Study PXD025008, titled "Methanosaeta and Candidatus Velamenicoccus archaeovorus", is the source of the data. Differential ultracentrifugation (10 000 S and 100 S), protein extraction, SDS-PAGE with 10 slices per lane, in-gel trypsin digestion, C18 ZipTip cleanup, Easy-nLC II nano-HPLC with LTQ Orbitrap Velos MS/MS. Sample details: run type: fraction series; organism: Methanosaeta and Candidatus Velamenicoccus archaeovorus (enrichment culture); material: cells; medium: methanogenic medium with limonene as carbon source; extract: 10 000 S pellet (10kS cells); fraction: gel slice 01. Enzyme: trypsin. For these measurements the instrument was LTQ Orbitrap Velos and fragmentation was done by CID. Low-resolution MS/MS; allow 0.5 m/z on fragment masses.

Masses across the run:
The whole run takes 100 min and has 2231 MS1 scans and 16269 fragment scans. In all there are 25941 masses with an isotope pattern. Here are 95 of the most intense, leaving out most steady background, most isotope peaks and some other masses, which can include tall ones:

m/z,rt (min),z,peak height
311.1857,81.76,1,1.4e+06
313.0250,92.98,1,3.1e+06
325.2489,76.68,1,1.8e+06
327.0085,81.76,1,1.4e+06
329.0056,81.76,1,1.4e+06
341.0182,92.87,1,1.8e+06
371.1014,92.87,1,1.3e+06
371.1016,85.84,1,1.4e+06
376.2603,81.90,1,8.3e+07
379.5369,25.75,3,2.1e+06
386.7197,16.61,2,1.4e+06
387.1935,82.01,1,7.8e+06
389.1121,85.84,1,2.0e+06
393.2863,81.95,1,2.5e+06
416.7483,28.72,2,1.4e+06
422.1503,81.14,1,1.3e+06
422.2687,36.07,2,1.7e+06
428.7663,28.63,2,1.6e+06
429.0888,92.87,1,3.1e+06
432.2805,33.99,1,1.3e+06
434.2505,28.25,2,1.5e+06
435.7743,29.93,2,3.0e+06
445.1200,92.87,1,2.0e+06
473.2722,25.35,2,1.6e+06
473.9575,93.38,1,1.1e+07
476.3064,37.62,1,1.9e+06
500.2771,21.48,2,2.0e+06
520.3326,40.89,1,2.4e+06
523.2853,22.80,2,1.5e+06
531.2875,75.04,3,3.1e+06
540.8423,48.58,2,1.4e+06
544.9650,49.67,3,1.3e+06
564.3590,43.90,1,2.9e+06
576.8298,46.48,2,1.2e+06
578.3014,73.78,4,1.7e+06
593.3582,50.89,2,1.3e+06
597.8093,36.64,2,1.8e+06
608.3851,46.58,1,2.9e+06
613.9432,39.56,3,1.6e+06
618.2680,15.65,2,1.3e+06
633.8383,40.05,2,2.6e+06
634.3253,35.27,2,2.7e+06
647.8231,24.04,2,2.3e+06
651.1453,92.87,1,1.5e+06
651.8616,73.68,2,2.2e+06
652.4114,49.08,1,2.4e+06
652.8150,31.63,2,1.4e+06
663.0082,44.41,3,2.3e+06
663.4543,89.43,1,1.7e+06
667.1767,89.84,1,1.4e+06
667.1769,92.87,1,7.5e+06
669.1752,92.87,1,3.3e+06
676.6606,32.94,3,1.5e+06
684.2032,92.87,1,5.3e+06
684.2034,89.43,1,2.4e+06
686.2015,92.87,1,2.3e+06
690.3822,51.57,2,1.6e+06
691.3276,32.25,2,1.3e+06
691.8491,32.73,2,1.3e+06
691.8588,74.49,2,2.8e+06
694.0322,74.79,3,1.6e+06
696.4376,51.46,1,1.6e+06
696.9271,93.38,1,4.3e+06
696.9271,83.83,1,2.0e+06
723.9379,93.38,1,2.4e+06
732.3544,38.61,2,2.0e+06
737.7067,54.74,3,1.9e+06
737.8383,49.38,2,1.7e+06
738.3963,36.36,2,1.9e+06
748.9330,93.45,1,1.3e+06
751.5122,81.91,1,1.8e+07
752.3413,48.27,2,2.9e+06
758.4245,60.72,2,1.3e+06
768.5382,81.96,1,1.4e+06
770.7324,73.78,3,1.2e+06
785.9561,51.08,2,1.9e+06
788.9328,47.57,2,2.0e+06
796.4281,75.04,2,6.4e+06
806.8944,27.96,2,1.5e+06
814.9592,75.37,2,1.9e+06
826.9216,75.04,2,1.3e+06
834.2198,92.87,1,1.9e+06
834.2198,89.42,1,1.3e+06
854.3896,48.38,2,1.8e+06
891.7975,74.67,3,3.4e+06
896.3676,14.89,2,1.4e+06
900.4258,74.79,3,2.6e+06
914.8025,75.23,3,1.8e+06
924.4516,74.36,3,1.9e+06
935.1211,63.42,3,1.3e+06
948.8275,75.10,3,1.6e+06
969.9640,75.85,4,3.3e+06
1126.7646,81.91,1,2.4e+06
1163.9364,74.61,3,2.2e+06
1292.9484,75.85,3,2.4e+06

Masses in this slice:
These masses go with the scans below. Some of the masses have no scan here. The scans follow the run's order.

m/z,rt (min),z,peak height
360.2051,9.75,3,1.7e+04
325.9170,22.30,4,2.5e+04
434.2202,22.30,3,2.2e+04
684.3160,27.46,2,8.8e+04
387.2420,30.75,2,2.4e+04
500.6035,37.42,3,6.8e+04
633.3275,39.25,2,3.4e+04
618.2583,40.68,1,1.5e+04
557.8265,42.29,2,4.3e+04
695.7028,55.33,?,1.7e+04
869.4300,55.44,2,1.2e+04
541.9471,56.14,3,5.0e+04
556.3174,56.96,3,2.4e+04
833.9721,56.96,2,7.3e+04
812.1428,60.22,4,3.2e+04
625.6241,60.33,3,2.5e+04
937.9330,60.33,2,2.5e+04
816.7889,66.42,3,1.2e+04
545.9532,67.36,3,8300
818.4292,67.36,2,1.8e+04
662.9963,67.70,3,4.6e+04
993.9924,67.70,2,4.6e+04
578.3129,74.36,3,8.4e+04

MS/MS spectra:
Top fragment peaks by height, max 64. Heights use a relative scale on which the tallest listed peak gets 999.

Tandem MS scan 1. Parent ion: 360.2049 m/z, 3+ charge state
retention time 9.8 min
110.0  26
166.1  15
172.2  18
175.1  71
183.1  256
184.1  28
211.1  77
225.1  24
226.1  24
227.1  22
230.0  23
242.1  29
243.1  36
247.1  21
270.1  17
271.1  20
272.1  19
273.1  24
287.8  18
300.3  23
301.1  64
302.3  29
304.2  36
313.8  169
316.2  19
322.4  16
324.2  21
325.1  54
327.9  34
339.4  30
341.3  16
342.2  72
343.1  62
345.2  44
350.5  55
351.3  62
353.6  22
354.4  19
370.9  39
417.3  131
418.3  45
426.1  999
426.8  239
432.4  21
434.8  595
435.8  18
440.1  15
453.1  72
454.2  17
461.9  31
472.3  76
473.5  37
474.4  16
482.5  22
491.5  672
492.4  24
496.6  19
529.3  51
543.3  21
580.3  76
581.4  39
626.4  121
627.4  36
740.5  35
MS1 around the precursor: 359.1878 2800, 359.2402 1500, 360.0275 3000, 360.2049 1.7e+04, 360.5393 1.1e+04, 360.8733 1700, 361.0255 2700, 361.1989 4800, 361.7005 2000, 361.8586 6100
Likeliest peptide: PIQNPPKER
P(correct): 0.99
Peak annotations:
- y1, 175.1
- a2, 183.1
- b2, 211.1
- y2, 304.2
- y5²⁺, 313.8
- y3, 432.4
- y7²⁺, 434.8
- y8²⁺, 491.5
- y4, 529.3
- y5, 626.4
- y5+i, 627.4
- y6, 740.5

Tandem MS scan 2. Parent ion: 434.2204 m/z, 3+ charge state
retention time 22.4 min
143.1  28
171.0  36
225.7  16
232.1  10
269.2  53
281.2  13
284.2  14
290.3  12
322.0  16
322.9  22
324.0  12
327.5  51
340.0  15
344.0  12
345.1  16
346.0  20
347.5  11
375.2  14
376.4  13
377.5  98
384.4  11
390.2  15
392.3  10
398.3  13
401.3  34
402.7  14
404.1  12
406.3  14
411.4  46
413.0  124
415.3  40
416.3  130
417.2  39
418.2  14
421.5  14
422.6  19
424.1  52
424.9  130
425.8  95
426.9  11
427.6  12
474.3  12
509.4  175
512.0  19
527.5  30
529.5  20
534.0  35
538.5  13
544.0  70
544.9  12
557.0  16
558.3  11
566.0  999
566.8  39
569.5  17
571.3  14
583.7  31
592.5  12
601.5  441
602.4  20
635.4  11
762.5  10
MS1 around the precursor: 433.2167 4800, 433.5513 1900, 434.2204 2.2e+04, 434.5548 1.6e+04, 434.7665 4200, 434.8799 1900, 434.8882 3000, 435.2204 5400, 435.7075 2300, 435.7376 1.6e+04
Likeliest peptide: VALWHDEM[Oxidation]KR
P(correct): 0.99
Peak annotations:
- a2, 143.1
- b2, 171.0
- y8³⁺, 377.5
- y9³⁺, 401.3
- y6²⁺, 416.3
- y7²⁺, 509.4
- y8²⁺, 566.0
- y9²⁺, 601.5

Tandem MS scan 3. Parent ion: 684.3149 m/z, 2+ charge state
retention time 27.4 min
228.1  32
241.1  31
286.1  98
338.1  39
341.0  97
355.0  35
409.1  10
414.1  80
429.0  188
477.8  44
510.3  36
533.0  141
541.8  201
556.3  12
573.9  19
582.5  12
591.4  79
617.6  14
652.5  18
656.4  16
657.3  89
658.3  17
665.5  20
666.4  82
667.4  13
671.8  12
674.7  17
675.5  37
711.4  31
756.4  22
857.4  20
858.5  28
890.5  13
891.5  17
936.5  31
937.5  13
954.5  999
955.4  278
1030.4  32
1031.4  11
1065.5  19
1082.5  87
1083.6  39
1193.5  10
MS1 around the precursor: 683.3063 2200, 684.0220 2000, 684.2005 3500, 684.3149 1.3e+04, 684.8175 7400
Likeliest peptide: unassigned

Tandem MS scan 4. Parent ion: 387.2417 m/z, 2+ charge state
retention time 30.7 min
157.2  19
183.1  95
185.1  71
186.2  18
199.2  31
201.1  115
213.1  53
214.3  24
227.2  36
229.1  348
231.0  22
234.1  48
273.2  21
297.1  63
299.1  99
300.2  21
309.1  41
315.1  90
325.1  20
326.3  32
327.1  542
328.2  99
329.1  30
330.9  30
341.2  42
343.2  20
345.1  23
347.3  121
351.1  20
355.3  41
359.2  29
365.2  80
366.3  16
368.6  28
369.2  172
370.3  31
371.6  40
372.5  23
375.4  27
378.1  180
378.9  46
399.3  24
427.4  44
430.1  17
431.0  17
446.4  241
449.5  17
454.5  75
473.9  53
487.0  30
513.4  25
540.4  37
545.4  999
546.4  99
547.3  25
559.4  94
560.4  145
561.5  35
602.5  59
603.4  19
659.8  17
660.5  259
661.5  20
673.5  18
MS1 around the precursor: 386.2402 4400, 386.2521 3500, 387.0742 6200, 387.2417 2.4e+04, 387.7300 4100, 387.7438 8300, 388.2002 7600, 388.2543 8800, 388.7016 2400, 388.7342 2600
Likeliest peptide: LDVVLSK
P(correct): 0.99
Peak annotations:
- a2, 201.1
- b2, 229.1
- y2, 234.1
- b3, 328.2
- y3, 347.3
- prec-H2O²⁺, 378.1
- a4, 399.3
- b4, 427.4
- y4, 446.4
- b5, 540.4
- y5, 545.4
- y5+i, 546.4
- y6, 660.5
- y6+i, 661.5

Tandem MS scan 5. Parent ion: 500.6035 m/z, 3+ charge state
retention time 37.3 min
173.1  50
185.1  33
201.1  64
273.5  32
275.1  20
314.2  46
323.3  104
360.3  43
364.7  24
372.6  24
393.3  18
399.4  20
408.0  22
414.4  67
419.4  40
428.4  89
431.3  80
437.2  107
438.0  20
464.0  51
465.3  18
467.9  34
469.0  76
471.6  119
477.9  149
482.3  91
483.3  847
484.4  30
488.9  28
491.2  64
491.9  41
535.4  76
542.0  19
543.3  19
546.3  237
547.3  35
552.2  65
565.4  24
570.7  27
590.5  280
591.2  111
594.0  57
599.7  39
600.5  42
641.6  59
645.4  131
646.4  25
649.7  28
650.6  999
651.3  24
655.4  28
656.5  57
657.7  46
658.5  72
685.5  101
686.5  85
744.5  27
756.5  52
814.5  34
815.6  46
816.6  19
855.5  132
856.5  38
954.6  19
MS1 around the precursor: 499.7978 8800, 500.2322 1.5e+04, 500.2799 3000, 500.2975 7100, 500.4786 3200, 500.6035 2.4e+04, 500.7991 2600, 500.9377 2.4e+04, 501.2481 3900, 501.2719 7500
Likeliest peptide: TVLTHGFVVDAQGR
P(correct): 0.99
Peak annotations:
- a2, 173.1
- b2, 201.1
- b3, 314.2
- y6²⁺, 323.3
- y3, 360.3
- b8²⁺, 428.4
- y4, 431.3
- b9²⁺, 477.9
- y5, 546.3
- y5+i, 547.3
- y11²⁺, 594.0
- y6, 645.4
- y6+i, 646.4
- y12²⁺, 650.6
- y7, 744.5
- b7, 756.5
- b8, 855.5
- b8+i, 856.5
- b9, 954.6

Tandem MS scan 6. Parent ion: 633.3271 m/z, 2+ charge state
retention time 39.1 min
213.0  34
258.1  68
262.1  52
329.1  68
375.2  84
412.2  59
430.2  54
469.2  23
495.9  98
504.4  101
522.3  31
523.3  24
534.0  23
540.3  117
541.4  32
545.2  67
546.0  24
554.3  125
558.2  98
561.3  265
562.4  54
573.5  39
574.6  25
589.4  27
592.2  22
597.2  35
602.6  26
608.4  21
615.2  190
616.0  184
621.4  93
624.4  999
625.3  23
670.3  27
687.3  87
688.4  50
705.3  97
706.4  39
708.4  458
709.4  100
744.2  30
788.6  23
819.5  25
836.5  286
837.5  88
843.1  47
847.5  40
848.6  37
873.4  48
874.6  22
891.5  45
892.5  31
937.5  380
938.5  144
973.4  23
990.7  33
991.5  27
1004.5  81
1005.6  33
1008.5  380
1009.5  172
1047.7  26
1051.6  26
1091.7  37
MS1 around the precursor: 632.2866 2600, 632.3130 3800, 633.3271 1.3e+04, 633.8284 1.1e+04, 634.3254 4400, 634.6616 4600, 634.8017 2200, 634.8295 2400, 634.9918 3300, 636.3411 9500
Likeliest peptide: TGVATQFGELSR
P(correct): 0.99
Peak annotations:
- b3, 258.1
- y2, 262.1
- b4, 329.1
- y3, 375.2
- b5-H2O, 412.2
- b5, 430.2
- y9-H2O²⁺, 495.9
- b6-H2O, 540.3
- y10²⁺, 554.3
- b6, 558.2
- y5, 561.3
- y5+i, 562.4
- prec-H2O²⁺, 624.4
- b7-H2O, 687.3
- b7, 705.3
- b7+i, 706.4
- y6, 708.4
- y6+i, 709.4
- y7-NH3, 819.5
- y7, 836.5
- y7+i, 837.5
- b9-H2O, 873.4
- b9, 891.5
- b9+i, 892.5
- y8, 937.5
- y8+i, 938.5
- b10, 1004.5
- b10+i, 1005.6
- y9, 1008.5
- y9+i, 1009.5
- b11, 1091.7

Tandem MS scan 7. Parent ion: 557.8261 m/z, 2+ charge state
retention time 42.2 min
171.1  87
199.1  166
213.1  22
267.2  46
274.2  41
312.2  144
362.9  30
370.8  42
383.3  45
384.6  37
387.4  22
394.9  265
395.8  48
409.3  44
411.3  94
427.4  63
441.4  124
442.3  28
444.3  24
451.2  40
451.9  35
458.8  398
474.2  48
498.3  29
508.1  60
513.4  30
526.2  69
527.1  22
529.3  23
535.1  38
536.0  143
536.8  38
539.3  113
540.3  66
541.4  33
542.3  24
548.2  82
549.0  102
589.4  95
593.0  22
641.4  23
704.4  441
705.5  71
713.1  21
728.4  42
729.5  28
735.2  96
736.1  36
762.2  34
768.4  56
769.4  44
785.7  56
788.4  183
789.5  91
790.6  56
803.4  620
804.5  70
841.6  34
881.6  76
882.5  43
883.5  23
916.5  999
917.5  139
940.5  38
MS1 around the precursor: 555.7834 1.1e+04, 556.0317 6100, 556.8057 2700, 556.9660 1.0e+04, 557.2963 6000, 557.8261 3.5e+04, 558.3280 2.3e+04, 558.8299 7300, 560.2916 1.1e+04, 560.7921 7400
Likeliest peptide: VVIVDDSIVR
P(correct): 0.99
Peak annotations:
- a2, 171.1
- b2, 199.1
- y2, 274.2
- b3, 312.2
- a4, 383.3
- b4, 411.3
- y8²⁺, 458.8
- prec-H2O²⁺, 549.0
- y5, 589.4
- b6, 641.4
- y6, 704.4
- y6+i, 705.5
- b7, 728.4
- y7, 803.4
- y7+i, 804.5
- b8, 841.6
- y8, 916.5
- y8+i, 917.5
- b9, 940.5

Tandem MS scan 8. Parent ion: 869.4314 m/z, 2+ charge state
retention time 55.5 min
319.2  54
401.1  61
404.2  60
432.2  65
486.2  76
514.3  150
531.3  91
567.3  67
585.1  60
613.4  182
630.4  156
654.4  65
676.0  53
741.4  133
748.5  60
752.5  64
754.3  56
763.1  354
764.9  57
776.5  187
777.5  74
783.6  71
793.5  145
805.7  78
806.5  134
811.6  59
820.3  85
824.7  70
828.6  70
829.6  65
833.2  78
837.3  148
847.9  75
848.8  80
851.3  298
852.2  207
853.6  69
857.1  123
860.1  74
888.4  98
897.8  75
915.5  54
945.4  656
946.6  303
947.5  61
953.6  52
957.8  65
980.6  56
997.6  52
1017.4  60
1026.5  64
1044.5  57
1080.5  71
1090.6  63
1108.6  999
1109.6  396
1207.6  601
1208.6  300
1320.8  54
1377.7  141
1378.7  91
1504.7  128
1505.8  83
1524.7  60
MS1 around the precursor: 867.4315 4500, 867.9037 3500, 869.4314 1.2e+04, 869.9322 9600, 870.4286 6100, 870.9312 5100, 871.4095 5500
Likeliest peptide: VNFGIVYGM[Oxidation]SSYGLSK
P(correct): 0.99
Peak annotations:
- b4-NH3, 401.1
- y4, 404.2
- b5-NH3, 514.3
- b5, 531.3
- y5, 567.3
- b6-NH3, 613.4
- b6, 630.4
- y6, 654.4
- y7, 741.4
- y14²⁺, 763.1
- b7-NH3, 776.5
- b7-NH3+i, 777.5
- b7, 793.5
- y15²⁺, 820.3
- y8, 888.4
- y9, 945.4
- y9+i, 946.6
- b9-NH3, 980.6
- b9, 997.6
- y10-H2O, 1090.6
- y10, 1108.6
- y10+i, 1109.6
- y11, 1207.6
- y11+i, 1208.6
- y13, 1377.7
- y13+i, 1378.7
- b14, 1504.7
- b14+i, 1505.8
- y14, 1524.7

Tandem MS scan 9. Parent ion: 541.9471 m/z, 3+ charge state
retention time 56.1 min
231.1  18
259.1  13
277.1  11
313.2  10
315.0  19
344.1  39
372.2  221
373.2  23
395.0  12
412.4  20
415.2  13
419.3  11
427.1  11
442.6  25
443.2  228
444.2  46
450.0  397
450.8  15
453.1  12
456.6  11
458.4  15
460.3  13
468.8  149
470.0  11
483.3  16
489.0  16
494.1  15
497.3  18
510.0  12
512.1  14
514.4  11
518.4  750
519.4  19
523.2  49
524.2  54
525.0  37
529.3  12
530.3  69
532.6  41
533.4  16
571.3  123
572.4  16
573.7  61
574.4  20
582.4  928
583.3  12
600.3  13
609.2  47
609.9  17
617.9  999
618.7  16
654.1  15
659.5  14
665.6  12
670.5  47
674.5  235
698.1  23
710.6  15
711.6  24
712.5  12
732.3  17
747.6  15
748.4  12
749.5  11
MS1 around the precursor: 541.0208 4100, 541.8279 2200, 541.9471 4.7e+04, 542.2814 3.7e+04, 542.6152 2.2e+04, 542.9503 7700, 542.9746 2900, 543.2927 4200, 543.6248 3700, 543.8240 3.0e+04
Likeliest peptide: EFLAQVNYLYAHR
P(correct): 0.99
Peak annotations:
- b3-H2O, 372.2
- b3-H2O+i, 373.2
- b4-H2O, 443.2
- b4-H2O+i, 444.2
- y11³⁺, 450.0
- y7²⁺, 468.8
- y8²⁺, 518.4
- b5-H2O, 571.3
- b5-H2O+i, 572.4
- y9²⁺, 582.4
- y10²⁺, 617.9
- y11²⁺, 674.5

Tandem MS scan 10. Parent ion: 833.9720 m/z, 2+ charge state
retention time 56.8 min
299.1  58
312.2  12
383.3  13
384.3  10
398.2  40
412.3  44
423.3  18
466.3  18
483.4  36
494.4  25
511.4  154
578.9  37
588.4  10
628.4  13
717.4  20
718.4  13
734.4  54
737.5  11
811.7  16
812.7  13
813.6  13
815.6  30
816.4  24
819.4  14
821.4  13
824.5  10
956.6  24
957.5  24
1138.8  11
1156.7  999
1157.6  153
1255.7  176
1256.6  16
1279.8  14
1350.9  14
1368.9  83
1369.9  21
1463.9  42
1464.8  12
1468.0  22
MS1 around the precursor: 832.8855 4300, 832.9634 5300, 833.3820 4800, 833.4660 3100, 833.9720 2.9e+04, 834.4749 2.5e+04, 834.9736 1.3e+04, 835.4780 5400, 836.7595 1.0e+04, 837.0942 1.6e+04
Likeliest peptide: AQVIVPDDQLSLAIGK
P(correct): 0.99
Peak annotations:
- b3, 299.1
- b4, 412.3
- b5-NH3, 494.4
- b5, 511.4
- y11²⁺, 578.9
- y6, 588.4
- y14²⁺, 734.4
- b8-NH3, 821.4
- y11, 1156.7
- y11+i, 1157.6
- y12, 1255.7
- y12+i, 1256.6
- b12, 1279.8
- y13, 1368.9
- y13+i, 1369.9
- b14, 1463.9
- b14+i, 1464.8
- y14, 1468.0

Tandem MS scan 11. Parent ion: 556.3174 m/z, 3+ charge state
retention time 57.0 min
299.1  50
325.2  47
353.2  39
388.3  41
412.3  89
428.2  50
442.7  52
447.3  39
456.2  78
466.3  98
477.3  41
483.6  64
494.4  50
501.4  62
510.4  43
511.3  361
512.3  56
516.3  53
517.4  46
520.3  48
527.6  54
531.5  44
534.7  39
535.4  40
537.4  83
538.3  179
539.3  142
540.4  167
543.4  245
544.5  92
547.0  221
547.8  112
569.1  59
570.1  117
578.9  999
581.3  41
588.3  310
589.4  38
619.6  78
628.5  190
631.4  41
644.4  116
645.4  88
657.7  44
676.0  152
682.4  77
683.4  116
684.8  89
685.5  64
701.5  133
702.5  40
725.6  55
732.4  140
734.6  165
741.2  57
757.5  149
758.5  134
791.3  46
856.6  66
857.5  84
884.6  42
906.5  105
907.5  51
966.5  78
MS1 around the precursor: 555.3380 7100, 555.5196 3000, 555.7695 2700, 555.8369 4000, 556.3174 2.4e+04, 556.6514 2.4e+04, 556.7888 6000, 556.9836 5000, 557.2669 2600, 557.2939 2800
The same neutral mass as scan 10, in a different charge state and at about the same time. The peaks in common include scan 10's b3, b4, b5, y6, y11²⁺ and y14²⁺.
Likeliest peptide: AQVIVPDDQLSLAIGK
P(correct): 0.99
Peak annotations:
- b3, 299.1
- y4, 388.3
- b4, 412.3
- y5, 501.4
- b5, 511.3
- b5+i, 512.3
- b10²⁺, 540.4
- y11²⁺, 578.9
- y6, 588.3
- y6+i, 589.4
- y12²⁺, 628.5
- b13²⁺ or y13-H2O²⁺, 676.0
- y7-H2O, 683.4
- y13²⁺, 684.8
- y7, 701.5
- y7+i, 702.5
- b14²⁺, 732.4
- y14²⁺, 734.6
- b9, 966.5

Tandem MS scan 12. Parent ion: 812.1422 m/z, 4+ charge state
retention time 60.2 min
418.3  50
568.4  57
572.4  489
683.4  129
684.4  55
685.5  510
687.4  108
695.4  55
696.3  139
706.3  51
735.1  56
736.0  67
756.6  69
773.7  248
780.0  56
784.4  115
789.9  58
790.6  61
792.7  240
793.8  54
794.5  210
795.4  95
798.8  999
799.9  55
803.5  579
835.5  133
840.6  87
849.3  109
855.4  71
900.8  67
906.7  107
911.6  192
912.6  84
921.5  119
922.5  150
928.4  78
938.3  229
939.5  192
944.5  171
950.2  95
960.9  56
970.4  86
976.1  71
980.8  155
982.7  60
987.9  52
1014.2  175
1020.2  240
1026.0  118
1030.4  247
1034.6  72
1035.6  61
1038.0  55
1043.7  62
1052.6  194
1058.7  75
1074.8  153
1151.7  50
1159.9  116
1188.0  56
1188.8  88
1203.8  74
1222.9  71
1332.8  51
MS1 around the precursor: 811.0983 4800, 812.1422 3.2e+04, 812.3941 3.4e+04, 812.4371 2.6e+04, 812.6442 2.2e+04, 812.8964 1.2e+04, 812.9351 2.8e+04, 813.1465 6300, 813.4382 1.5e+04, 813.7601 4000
Likeliest peptide: VANLLESDYPKDKLEIMVGSDGSTDETYR
P(correct): 0.95
Peak annotations:
- y4, 568.4
- y5, 683.4
- y5+i, 684.4
- b18³⁺, 687.4
- b21³⁺, 773.7
- y6, 784.4
- b22³⁺, 792.7
- y22³⁺, 840.6
- y8, 928.4
- b27³⁺, 970.4
- b17²⁺, 980.8
- y27³⁺, 1026.0
- b18²⁺, 1030.4
- b19²⁺, 1058.7
- b21²⁺, 1159.9
- b22²⁺, 1188.0

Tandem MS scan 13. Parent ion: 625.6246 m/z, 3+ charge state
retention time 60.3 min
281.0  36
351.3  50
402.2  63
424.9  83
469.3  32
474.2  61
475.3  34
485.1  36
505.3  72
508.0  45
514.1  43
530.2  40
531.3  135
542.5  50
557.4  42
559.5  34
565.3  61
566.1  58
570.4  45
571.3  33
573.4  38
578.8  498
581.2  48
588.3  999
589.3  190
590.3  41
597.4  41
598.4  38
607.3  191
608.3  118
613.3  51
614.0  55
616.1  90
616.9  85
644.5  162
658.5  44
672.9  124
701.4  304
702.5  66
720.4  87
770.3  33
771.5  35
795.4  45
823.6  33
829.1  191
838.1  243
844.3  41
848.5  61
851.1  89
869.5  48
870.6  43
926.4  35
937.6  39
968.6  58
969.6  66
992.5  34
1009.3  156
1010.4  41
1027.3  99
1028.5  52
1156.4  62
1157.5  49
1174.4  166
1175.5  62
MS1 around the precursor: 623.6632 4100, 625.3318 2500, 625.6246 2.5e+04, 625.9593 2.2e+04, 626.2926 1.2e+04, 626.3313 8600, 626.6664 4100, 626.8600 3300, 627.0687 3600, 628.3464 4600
Likeliest peptide: TVNSDYDMTFLGENIR
P(correct): 0.99
Peak annotations:
- y7²⁺, 424.9
- y4, 531.3
- b10-H2O²⁺, 578.8
- y5, 588.3
- y5+i, 589.3
- b11²⁺, 644.5
- b12²⁺, 672.9
- y6, 701.4
- y6+i, 702.5
- b7, 795.4
- y14-H2O²⁺, 829.1
- y14²⁺, 838.1
- y7, 848.5
- b15²⁺, 851.1
- b8, 926.4
- b9-H2O, 1009.3
- b9, 1027.3
- b9+i, 1028.5
- b10-H2O, 1156.4
- b10-H2O+i, 1157.5
- b10, 1174.4
- b10+i, 1175.5

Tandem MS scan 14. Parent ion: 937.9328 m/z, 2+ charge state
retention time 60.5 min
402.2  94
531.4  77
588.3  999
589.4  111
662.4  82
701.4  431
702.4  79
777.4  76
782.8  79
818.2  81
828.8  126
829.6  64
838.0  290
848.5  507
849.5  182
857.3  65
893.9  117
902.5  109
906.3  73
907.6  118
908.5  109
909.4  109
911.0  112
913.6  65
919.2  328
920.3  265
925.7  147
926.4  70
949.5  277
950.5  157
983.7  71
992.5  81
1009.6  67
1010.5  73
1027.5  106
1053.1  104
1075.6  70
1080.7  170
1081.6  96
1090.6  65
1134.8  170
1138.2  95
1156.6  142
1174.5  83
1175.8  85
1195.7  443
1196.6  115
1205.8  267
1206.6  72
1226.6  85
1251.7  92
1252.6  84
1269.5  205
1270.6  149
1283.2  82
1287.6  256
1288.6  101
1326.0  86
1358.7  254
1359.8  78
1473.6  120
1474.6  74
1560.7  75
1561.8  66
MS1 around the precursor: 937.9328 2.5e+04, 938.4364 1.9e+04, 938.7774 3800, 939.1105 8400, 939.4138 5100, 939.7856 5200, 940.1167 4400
Same neutral mass as scan 13, at another charge and at about the same time. Shared peaks include that scan's b8, b9, b10, y4, y5, y6, y7 and y14²⁺.
Likeliest peptide: TVNSDYDMTFLGENIR
P(correct): 0.99
Peak annotations:
- b4 or y3, 402.2
- y4, 531.4
- y5, 588.3
- y5+i, 589.4
- b6-H2O, 662.4
- y6, 701.4
- y6+i, 702.4
- b7-H2O, 777.4
- y14²⁺, 838.0
- y7, 848.5
- y7+i, 849.5
- b8-NH3, 909.4
- b8, 926.4
- y8, 949.5
- y8+i, 950.5
- b9-H2O, 1009.6
- b9-NH3, 1010.5
- b9, 1027.5
- y9, 1080.7
- y9+i, 1081.6
- b10, 1174.5
- y10, 1195.7
- y10+i, 1196.6
- b11-H2O, 1269.5
- b11-H2O+i, 1270.6
- b11, 1287.6
- b11+i, 1288.6
- y11, 1358.7
- y11+i, 1359.8
- b13 or y12, 1473.6
- y13, 1560.7
- y13+i, 1561.8

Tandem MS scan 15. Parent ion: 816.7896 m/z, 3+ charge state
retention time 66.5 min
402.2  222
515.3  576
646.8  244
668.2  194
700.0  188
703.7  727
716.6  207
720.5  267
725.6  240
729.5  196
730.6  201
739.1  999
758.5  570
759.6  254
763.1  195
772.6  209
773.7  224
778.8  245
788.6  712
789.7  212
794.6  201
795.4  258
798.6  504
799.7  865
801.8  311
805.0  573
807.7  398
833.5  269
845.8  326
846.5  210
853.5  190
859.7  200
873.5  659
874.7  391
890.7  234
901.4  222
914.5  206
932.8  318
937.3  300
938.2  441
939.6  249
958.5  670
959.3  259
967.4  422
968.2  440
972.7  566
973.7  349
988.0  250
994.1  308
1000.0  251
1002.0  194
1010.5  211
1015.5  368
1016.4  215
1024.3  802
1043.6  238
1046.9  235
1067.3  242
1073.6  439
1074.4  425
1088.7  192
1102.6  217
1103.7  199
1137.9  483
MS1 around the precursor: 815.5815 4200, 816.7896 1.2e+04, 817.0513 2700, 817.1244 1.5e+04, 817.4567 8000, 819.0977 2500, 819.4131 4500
Likeliest peptide: VLEEPLRQLAANAAVDGSVIVQR
P(correct): 0.90
Peak annotations:
- y3, 402.2
- y4, 515.3
- b12²⁺, 668.2
- b13²⁺, 703.7
- b14²⁺, 739.1
- y7, 758.5
- y7+i, 759.6
- b15²⁺, 788.6
- b16²⁺, 845.8
- y8, 873.5
- b19²⁺, 967.4
- y9, 972.7
- y9+i, 973.7
- b20²⁺, 1024.3
- y10, 1043.6
- b21²⁺, 1073.6
- b22²⁺, 1137.9

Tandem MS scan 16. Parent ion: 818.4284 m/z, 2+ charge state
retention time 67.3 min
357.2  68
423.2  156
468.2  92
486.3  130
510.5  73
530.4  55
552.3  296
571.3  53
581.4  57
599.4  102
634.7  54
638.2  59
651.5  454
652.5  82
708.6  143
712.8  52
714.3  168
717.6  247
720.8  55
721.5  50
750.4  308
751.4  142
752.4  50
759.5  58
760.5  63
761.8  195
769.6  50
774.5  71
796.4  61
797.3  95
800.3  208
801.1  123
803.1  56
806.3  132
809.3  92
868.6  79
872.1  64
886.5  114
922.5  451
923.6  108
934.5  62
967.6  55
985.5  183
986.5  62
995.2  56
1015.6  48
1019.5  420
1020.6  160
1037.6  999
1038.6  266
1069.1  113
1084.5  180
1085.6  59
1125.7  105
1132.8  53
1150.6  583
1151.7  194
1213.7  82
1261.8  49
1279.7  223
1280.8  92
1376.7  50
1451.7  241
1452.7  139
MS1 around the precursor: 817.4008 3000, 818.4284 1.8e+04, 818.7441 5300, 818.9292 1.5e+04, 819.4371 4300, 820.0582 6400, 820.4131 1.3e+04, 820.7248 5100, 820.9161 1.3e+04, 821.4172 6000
Likeliest peptide: IAGDELDTAVVEYLK
P(correct): 0.99
Peak annotations:
- b4, 357.2
- y3, 423.2
- b5-H2O, 468.2
- b5, 486.3
- y4, 552.3
- a6, 571.3
- b6-H2O, 581.4
- b6, 599.4
- y5, 651.5
- y5+i, 652.5
- b7, 714.3
- y13-H2O²⁺, 717.6
- y6, 750.4
- y6+i, 751.4
- y14²⁺, 761.8
- prec-H2O²⁺, 809.3
- b9, 886.5
- y8, 922.5
- y8+i, 923.6
- b10-H2O, 967.6
- b10, 985.5
- b10+i, 986.5
- y9-H2O, 1019.5
- y9-H2O+i, 1020.6
- y9, 1037.6
- y9+i, 1038.6
- b11, 1084.5
- b11+i, 1085.6
- y10-H2O, 1132.8
- y10, 1150.6
- y10+i, 1151.7
- y11-H2O, 1261.8
- y11, 1279.7
- y11+i, 1280.8
- y13, 1451.7
- y13+i, 1452.7

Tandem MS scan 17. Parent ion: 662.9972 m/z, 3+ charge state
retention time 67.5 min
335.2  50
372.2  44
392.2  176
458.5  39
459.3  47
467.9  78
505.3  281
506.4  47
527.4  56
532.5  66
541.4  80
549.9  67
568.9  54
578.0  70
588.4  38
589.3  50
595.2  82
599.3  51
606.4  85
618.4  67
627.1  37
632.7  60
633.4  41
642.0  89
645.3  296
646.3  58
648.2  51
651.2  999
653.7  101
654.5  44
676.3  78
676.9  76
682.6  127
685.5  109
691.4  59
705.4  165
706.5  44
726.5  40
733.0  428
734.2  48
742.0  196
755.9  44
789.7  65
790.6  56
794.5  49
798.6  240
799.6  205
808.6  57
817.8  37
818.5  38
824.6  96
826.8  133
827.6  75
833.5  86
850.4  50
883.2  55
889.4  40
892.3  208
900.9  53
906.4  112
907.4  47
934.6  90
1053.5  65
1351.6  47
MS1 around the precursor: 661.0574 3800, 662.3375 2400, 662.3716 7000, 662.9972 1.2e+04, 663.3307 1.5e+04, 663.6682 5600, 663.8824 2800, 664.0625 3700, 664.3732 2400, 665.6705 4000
Likeliest peptide: GEGQSFSNVFTQSLLGSTK
P(correct): 0.99
Peak annotations:
- y3, 335.2
- b4, 372.2
- y4, 392.2
- b5, 459.3
- y9²⁺, 467.9
- y5, 505.3
- y5+i, 506.4
- b10²⁺, 527.4
- y10²⁺, 541.4
- b11²⁺, 578.0
- b6-NH3, 589.3
- b6, 606.4
- y6, 618.4
- b12²⁺, 642.0
- y13-H2O²⁺, 682.6
- b13²⁺, 685.5
- y13²⁺, 691.4
- y7, 705.4
- y7+i, 706.5
- b14-H2O²⁺, 733.0
- b14²⁺, 742.0
- b15²⁺, 798.6
- y15²⁺, 808.6
- b16²⁺, 826.8
- y8, 833.5
- b9-NH3, 889.4
- y17²⁺, 900.9
- b9, 906.4
- b9+i, 907.4
- y9, 934.6
- b10, 1053.5
- b13-H2O, 1351.6

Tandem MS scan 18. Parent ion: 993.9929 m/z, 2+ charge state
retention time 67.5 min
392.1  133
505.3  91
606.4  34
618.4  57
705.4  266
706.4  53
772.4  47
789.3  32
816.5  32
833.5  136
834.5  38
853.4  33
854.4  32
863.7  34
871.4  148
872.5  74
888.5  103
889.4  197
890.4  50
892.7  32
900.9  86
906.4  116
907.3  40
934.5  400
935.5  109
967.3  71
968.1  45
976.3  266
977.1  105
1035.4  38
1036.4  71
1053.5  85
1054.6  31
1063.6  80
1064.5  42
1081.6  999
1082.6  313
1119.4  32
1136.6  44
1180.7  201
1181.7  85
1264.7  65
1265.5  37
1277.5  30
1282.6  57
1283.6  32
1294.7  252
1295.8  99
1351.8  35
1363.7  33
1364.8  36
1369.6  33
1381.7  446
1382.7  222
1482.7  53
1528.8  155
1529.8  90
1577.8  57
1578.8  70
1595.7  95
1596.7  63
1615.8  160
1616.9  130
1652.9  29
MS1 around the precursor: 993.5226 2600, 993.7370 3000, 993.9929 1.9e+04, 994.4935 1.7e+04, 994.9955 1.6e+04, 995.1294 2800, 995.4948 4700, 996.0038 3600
Same neutral mass as scan 17, in a different charge state and at about the same time. Recurring here: that scan's b10, y4, y5, y6, y7, y8, y9 and y17²⁺.
Likeliest peptide: GEGQSFSNVFTQSLLGSTK
P(correct): 0.99
Peak annotations:
- y4, 392.1
- y5, 505.3
- b6, 606.4
- y6, 618.4
- y7, 705.4
- y7+i, 706.4
- b8-H2O, 789.3
- y8-NH3, 816.5
- y8, 833.5
- y8+i, 834.5
- b9-H2O, 888.5
- b9-NH3, 889.4
- b9-NH3+i, 890.4
- y17²⁺, 900.9
- b9, 906.4
- b9+i, 907.3
- y9, 934.5
- y9+i, 935.5
- b10-H2O, 1035.4
- b10-NH3, 1036.4
- b10, 1053.5
- b10+i, 1054.6
- y10-H2O, 1063.6
- y10, 1081.6
- y10+i, 1082.6
- b11-H2O, 1136.6
- y11, 1180.7
- y11+i, 1181.7
- b12-H2O, 1264.7
- b12, 1282.6
- b12+i, 1283.6
- y12, 1294.7
- y12+i, 1295.8
- y13-H2O, 1363.7
- b13, 1369.6
- y13, 1381.7
- y13+i, 1382.7
- b14, 1482.7
- y14, 1528.8
- y14+i, 1529.8
- b15-H2O, 1577.8
- b15-NH3, 1578.8
- b15, 1595.7
- b15+i, 1596.7
- y15, 1615.8
- y15+i, 1616.9
- b16, 1652.9

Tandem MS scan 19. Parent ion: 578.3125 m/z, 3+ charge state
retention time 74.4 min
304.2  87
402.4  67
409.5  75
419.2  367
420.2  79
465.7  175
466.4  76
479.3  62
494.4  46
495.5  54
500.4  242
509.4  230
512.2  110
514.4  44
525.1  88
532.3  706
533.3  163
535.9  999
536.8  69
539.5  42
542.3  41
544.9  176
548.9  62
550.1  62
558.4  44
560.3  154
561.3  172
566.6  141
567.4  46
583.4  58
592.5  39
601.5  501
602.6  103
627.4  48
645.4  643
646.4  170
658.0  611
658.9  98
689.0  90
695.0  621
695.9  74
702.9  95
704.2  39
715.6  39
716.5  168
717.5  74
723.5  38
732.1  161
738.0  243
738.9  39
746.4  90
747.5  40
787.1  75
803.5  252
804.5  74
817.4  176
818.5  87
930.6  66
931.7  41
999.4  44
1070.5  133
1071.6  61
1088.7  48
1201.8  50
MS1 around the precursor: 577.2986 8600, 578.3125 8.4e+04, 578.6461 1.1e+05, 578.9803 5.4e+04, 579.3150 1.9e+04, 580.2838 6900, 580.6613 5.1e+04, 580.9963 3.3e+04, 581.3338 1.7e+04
Likeliest peptide: AAQQLAYALSAIIDER
P(correct): 0.99
Peak annotations:
- y2, 304.2
- b8²⁺, 409.5
- y3, 419.2
- y3+i, 420.2
- b9²⁺, 465.7
- b10-H2O²⁺, 500.4
- b10²⁺, 509.4
- b5, 512.2
- y4-H2O, 514.4
- y4, 532.3
- y4+i, 533.3
- b11-H2O²⁺, 535.9
- b11²⁺, 544.9
- b6, 583.4
- b12²⁺, 601.5
- y5-H2O, 627.4
- y5, 645.4
- y5+i, 646.4
- b13²⁺, 658.0
- b14²⁺, 715.6
- y6, 716.5
- y6+i, 717.5
- y13²⁺, 732.1
- b7, 746.4
- b7+i, 747.5
- y7, 803.5
- y7+i, 804.5
- b8, 817.4
- b8+i, 818.5
- b9, 930.6
- b9+i, 931.7
- b11, 1088.7
- b12, 1201.8

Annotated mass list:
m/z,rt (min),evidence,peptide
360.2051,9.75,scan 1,PIQNPPKER
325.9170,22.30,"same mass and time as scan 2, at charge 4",VALWHDEM[Oxidation]KR
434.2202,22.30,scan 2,VALWHDEM[Oxidation]KR
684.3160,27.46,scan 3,unknown
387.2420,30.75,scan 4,LDVVLSK
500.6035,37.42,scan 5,TVLTHGFVVDAQGR
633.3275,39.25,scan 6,TGVATQFGELSR
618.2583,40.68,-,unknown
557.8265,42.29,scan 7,VVIVDDSIVR
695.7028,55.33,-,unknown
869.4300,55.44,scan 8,VNFGIVYGM[Oxidation]SSYGLSK
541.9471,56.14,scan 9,EFLAQVNYLYAHR
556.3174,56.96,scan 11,AQVIVPDDQLSLAIGK
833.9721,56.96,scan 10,AQVIVPDDQLSLAIGK
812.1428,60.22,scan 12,VANLLESDYPKDKLEIMVGSDGSTDETYR
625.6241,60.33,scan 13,TVNSDYDMTFLGENIR
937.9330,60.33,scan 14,TVNSDYDMTFLGENIR
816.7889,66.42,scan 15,VLEEPLRQLAANAAVDGSVIVQR
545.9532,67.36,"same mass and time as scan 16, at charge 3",IAGDELDTAVVEYLK
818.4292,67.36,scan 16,IAGDELDTAVVEYLK
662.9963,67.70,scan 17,GEGQSFSNVFTQSLLGSTK
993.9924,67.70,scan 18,GEGQSFSNVFTQSLLGSTK
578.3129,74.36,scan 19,AAQQLAYALSAIIDER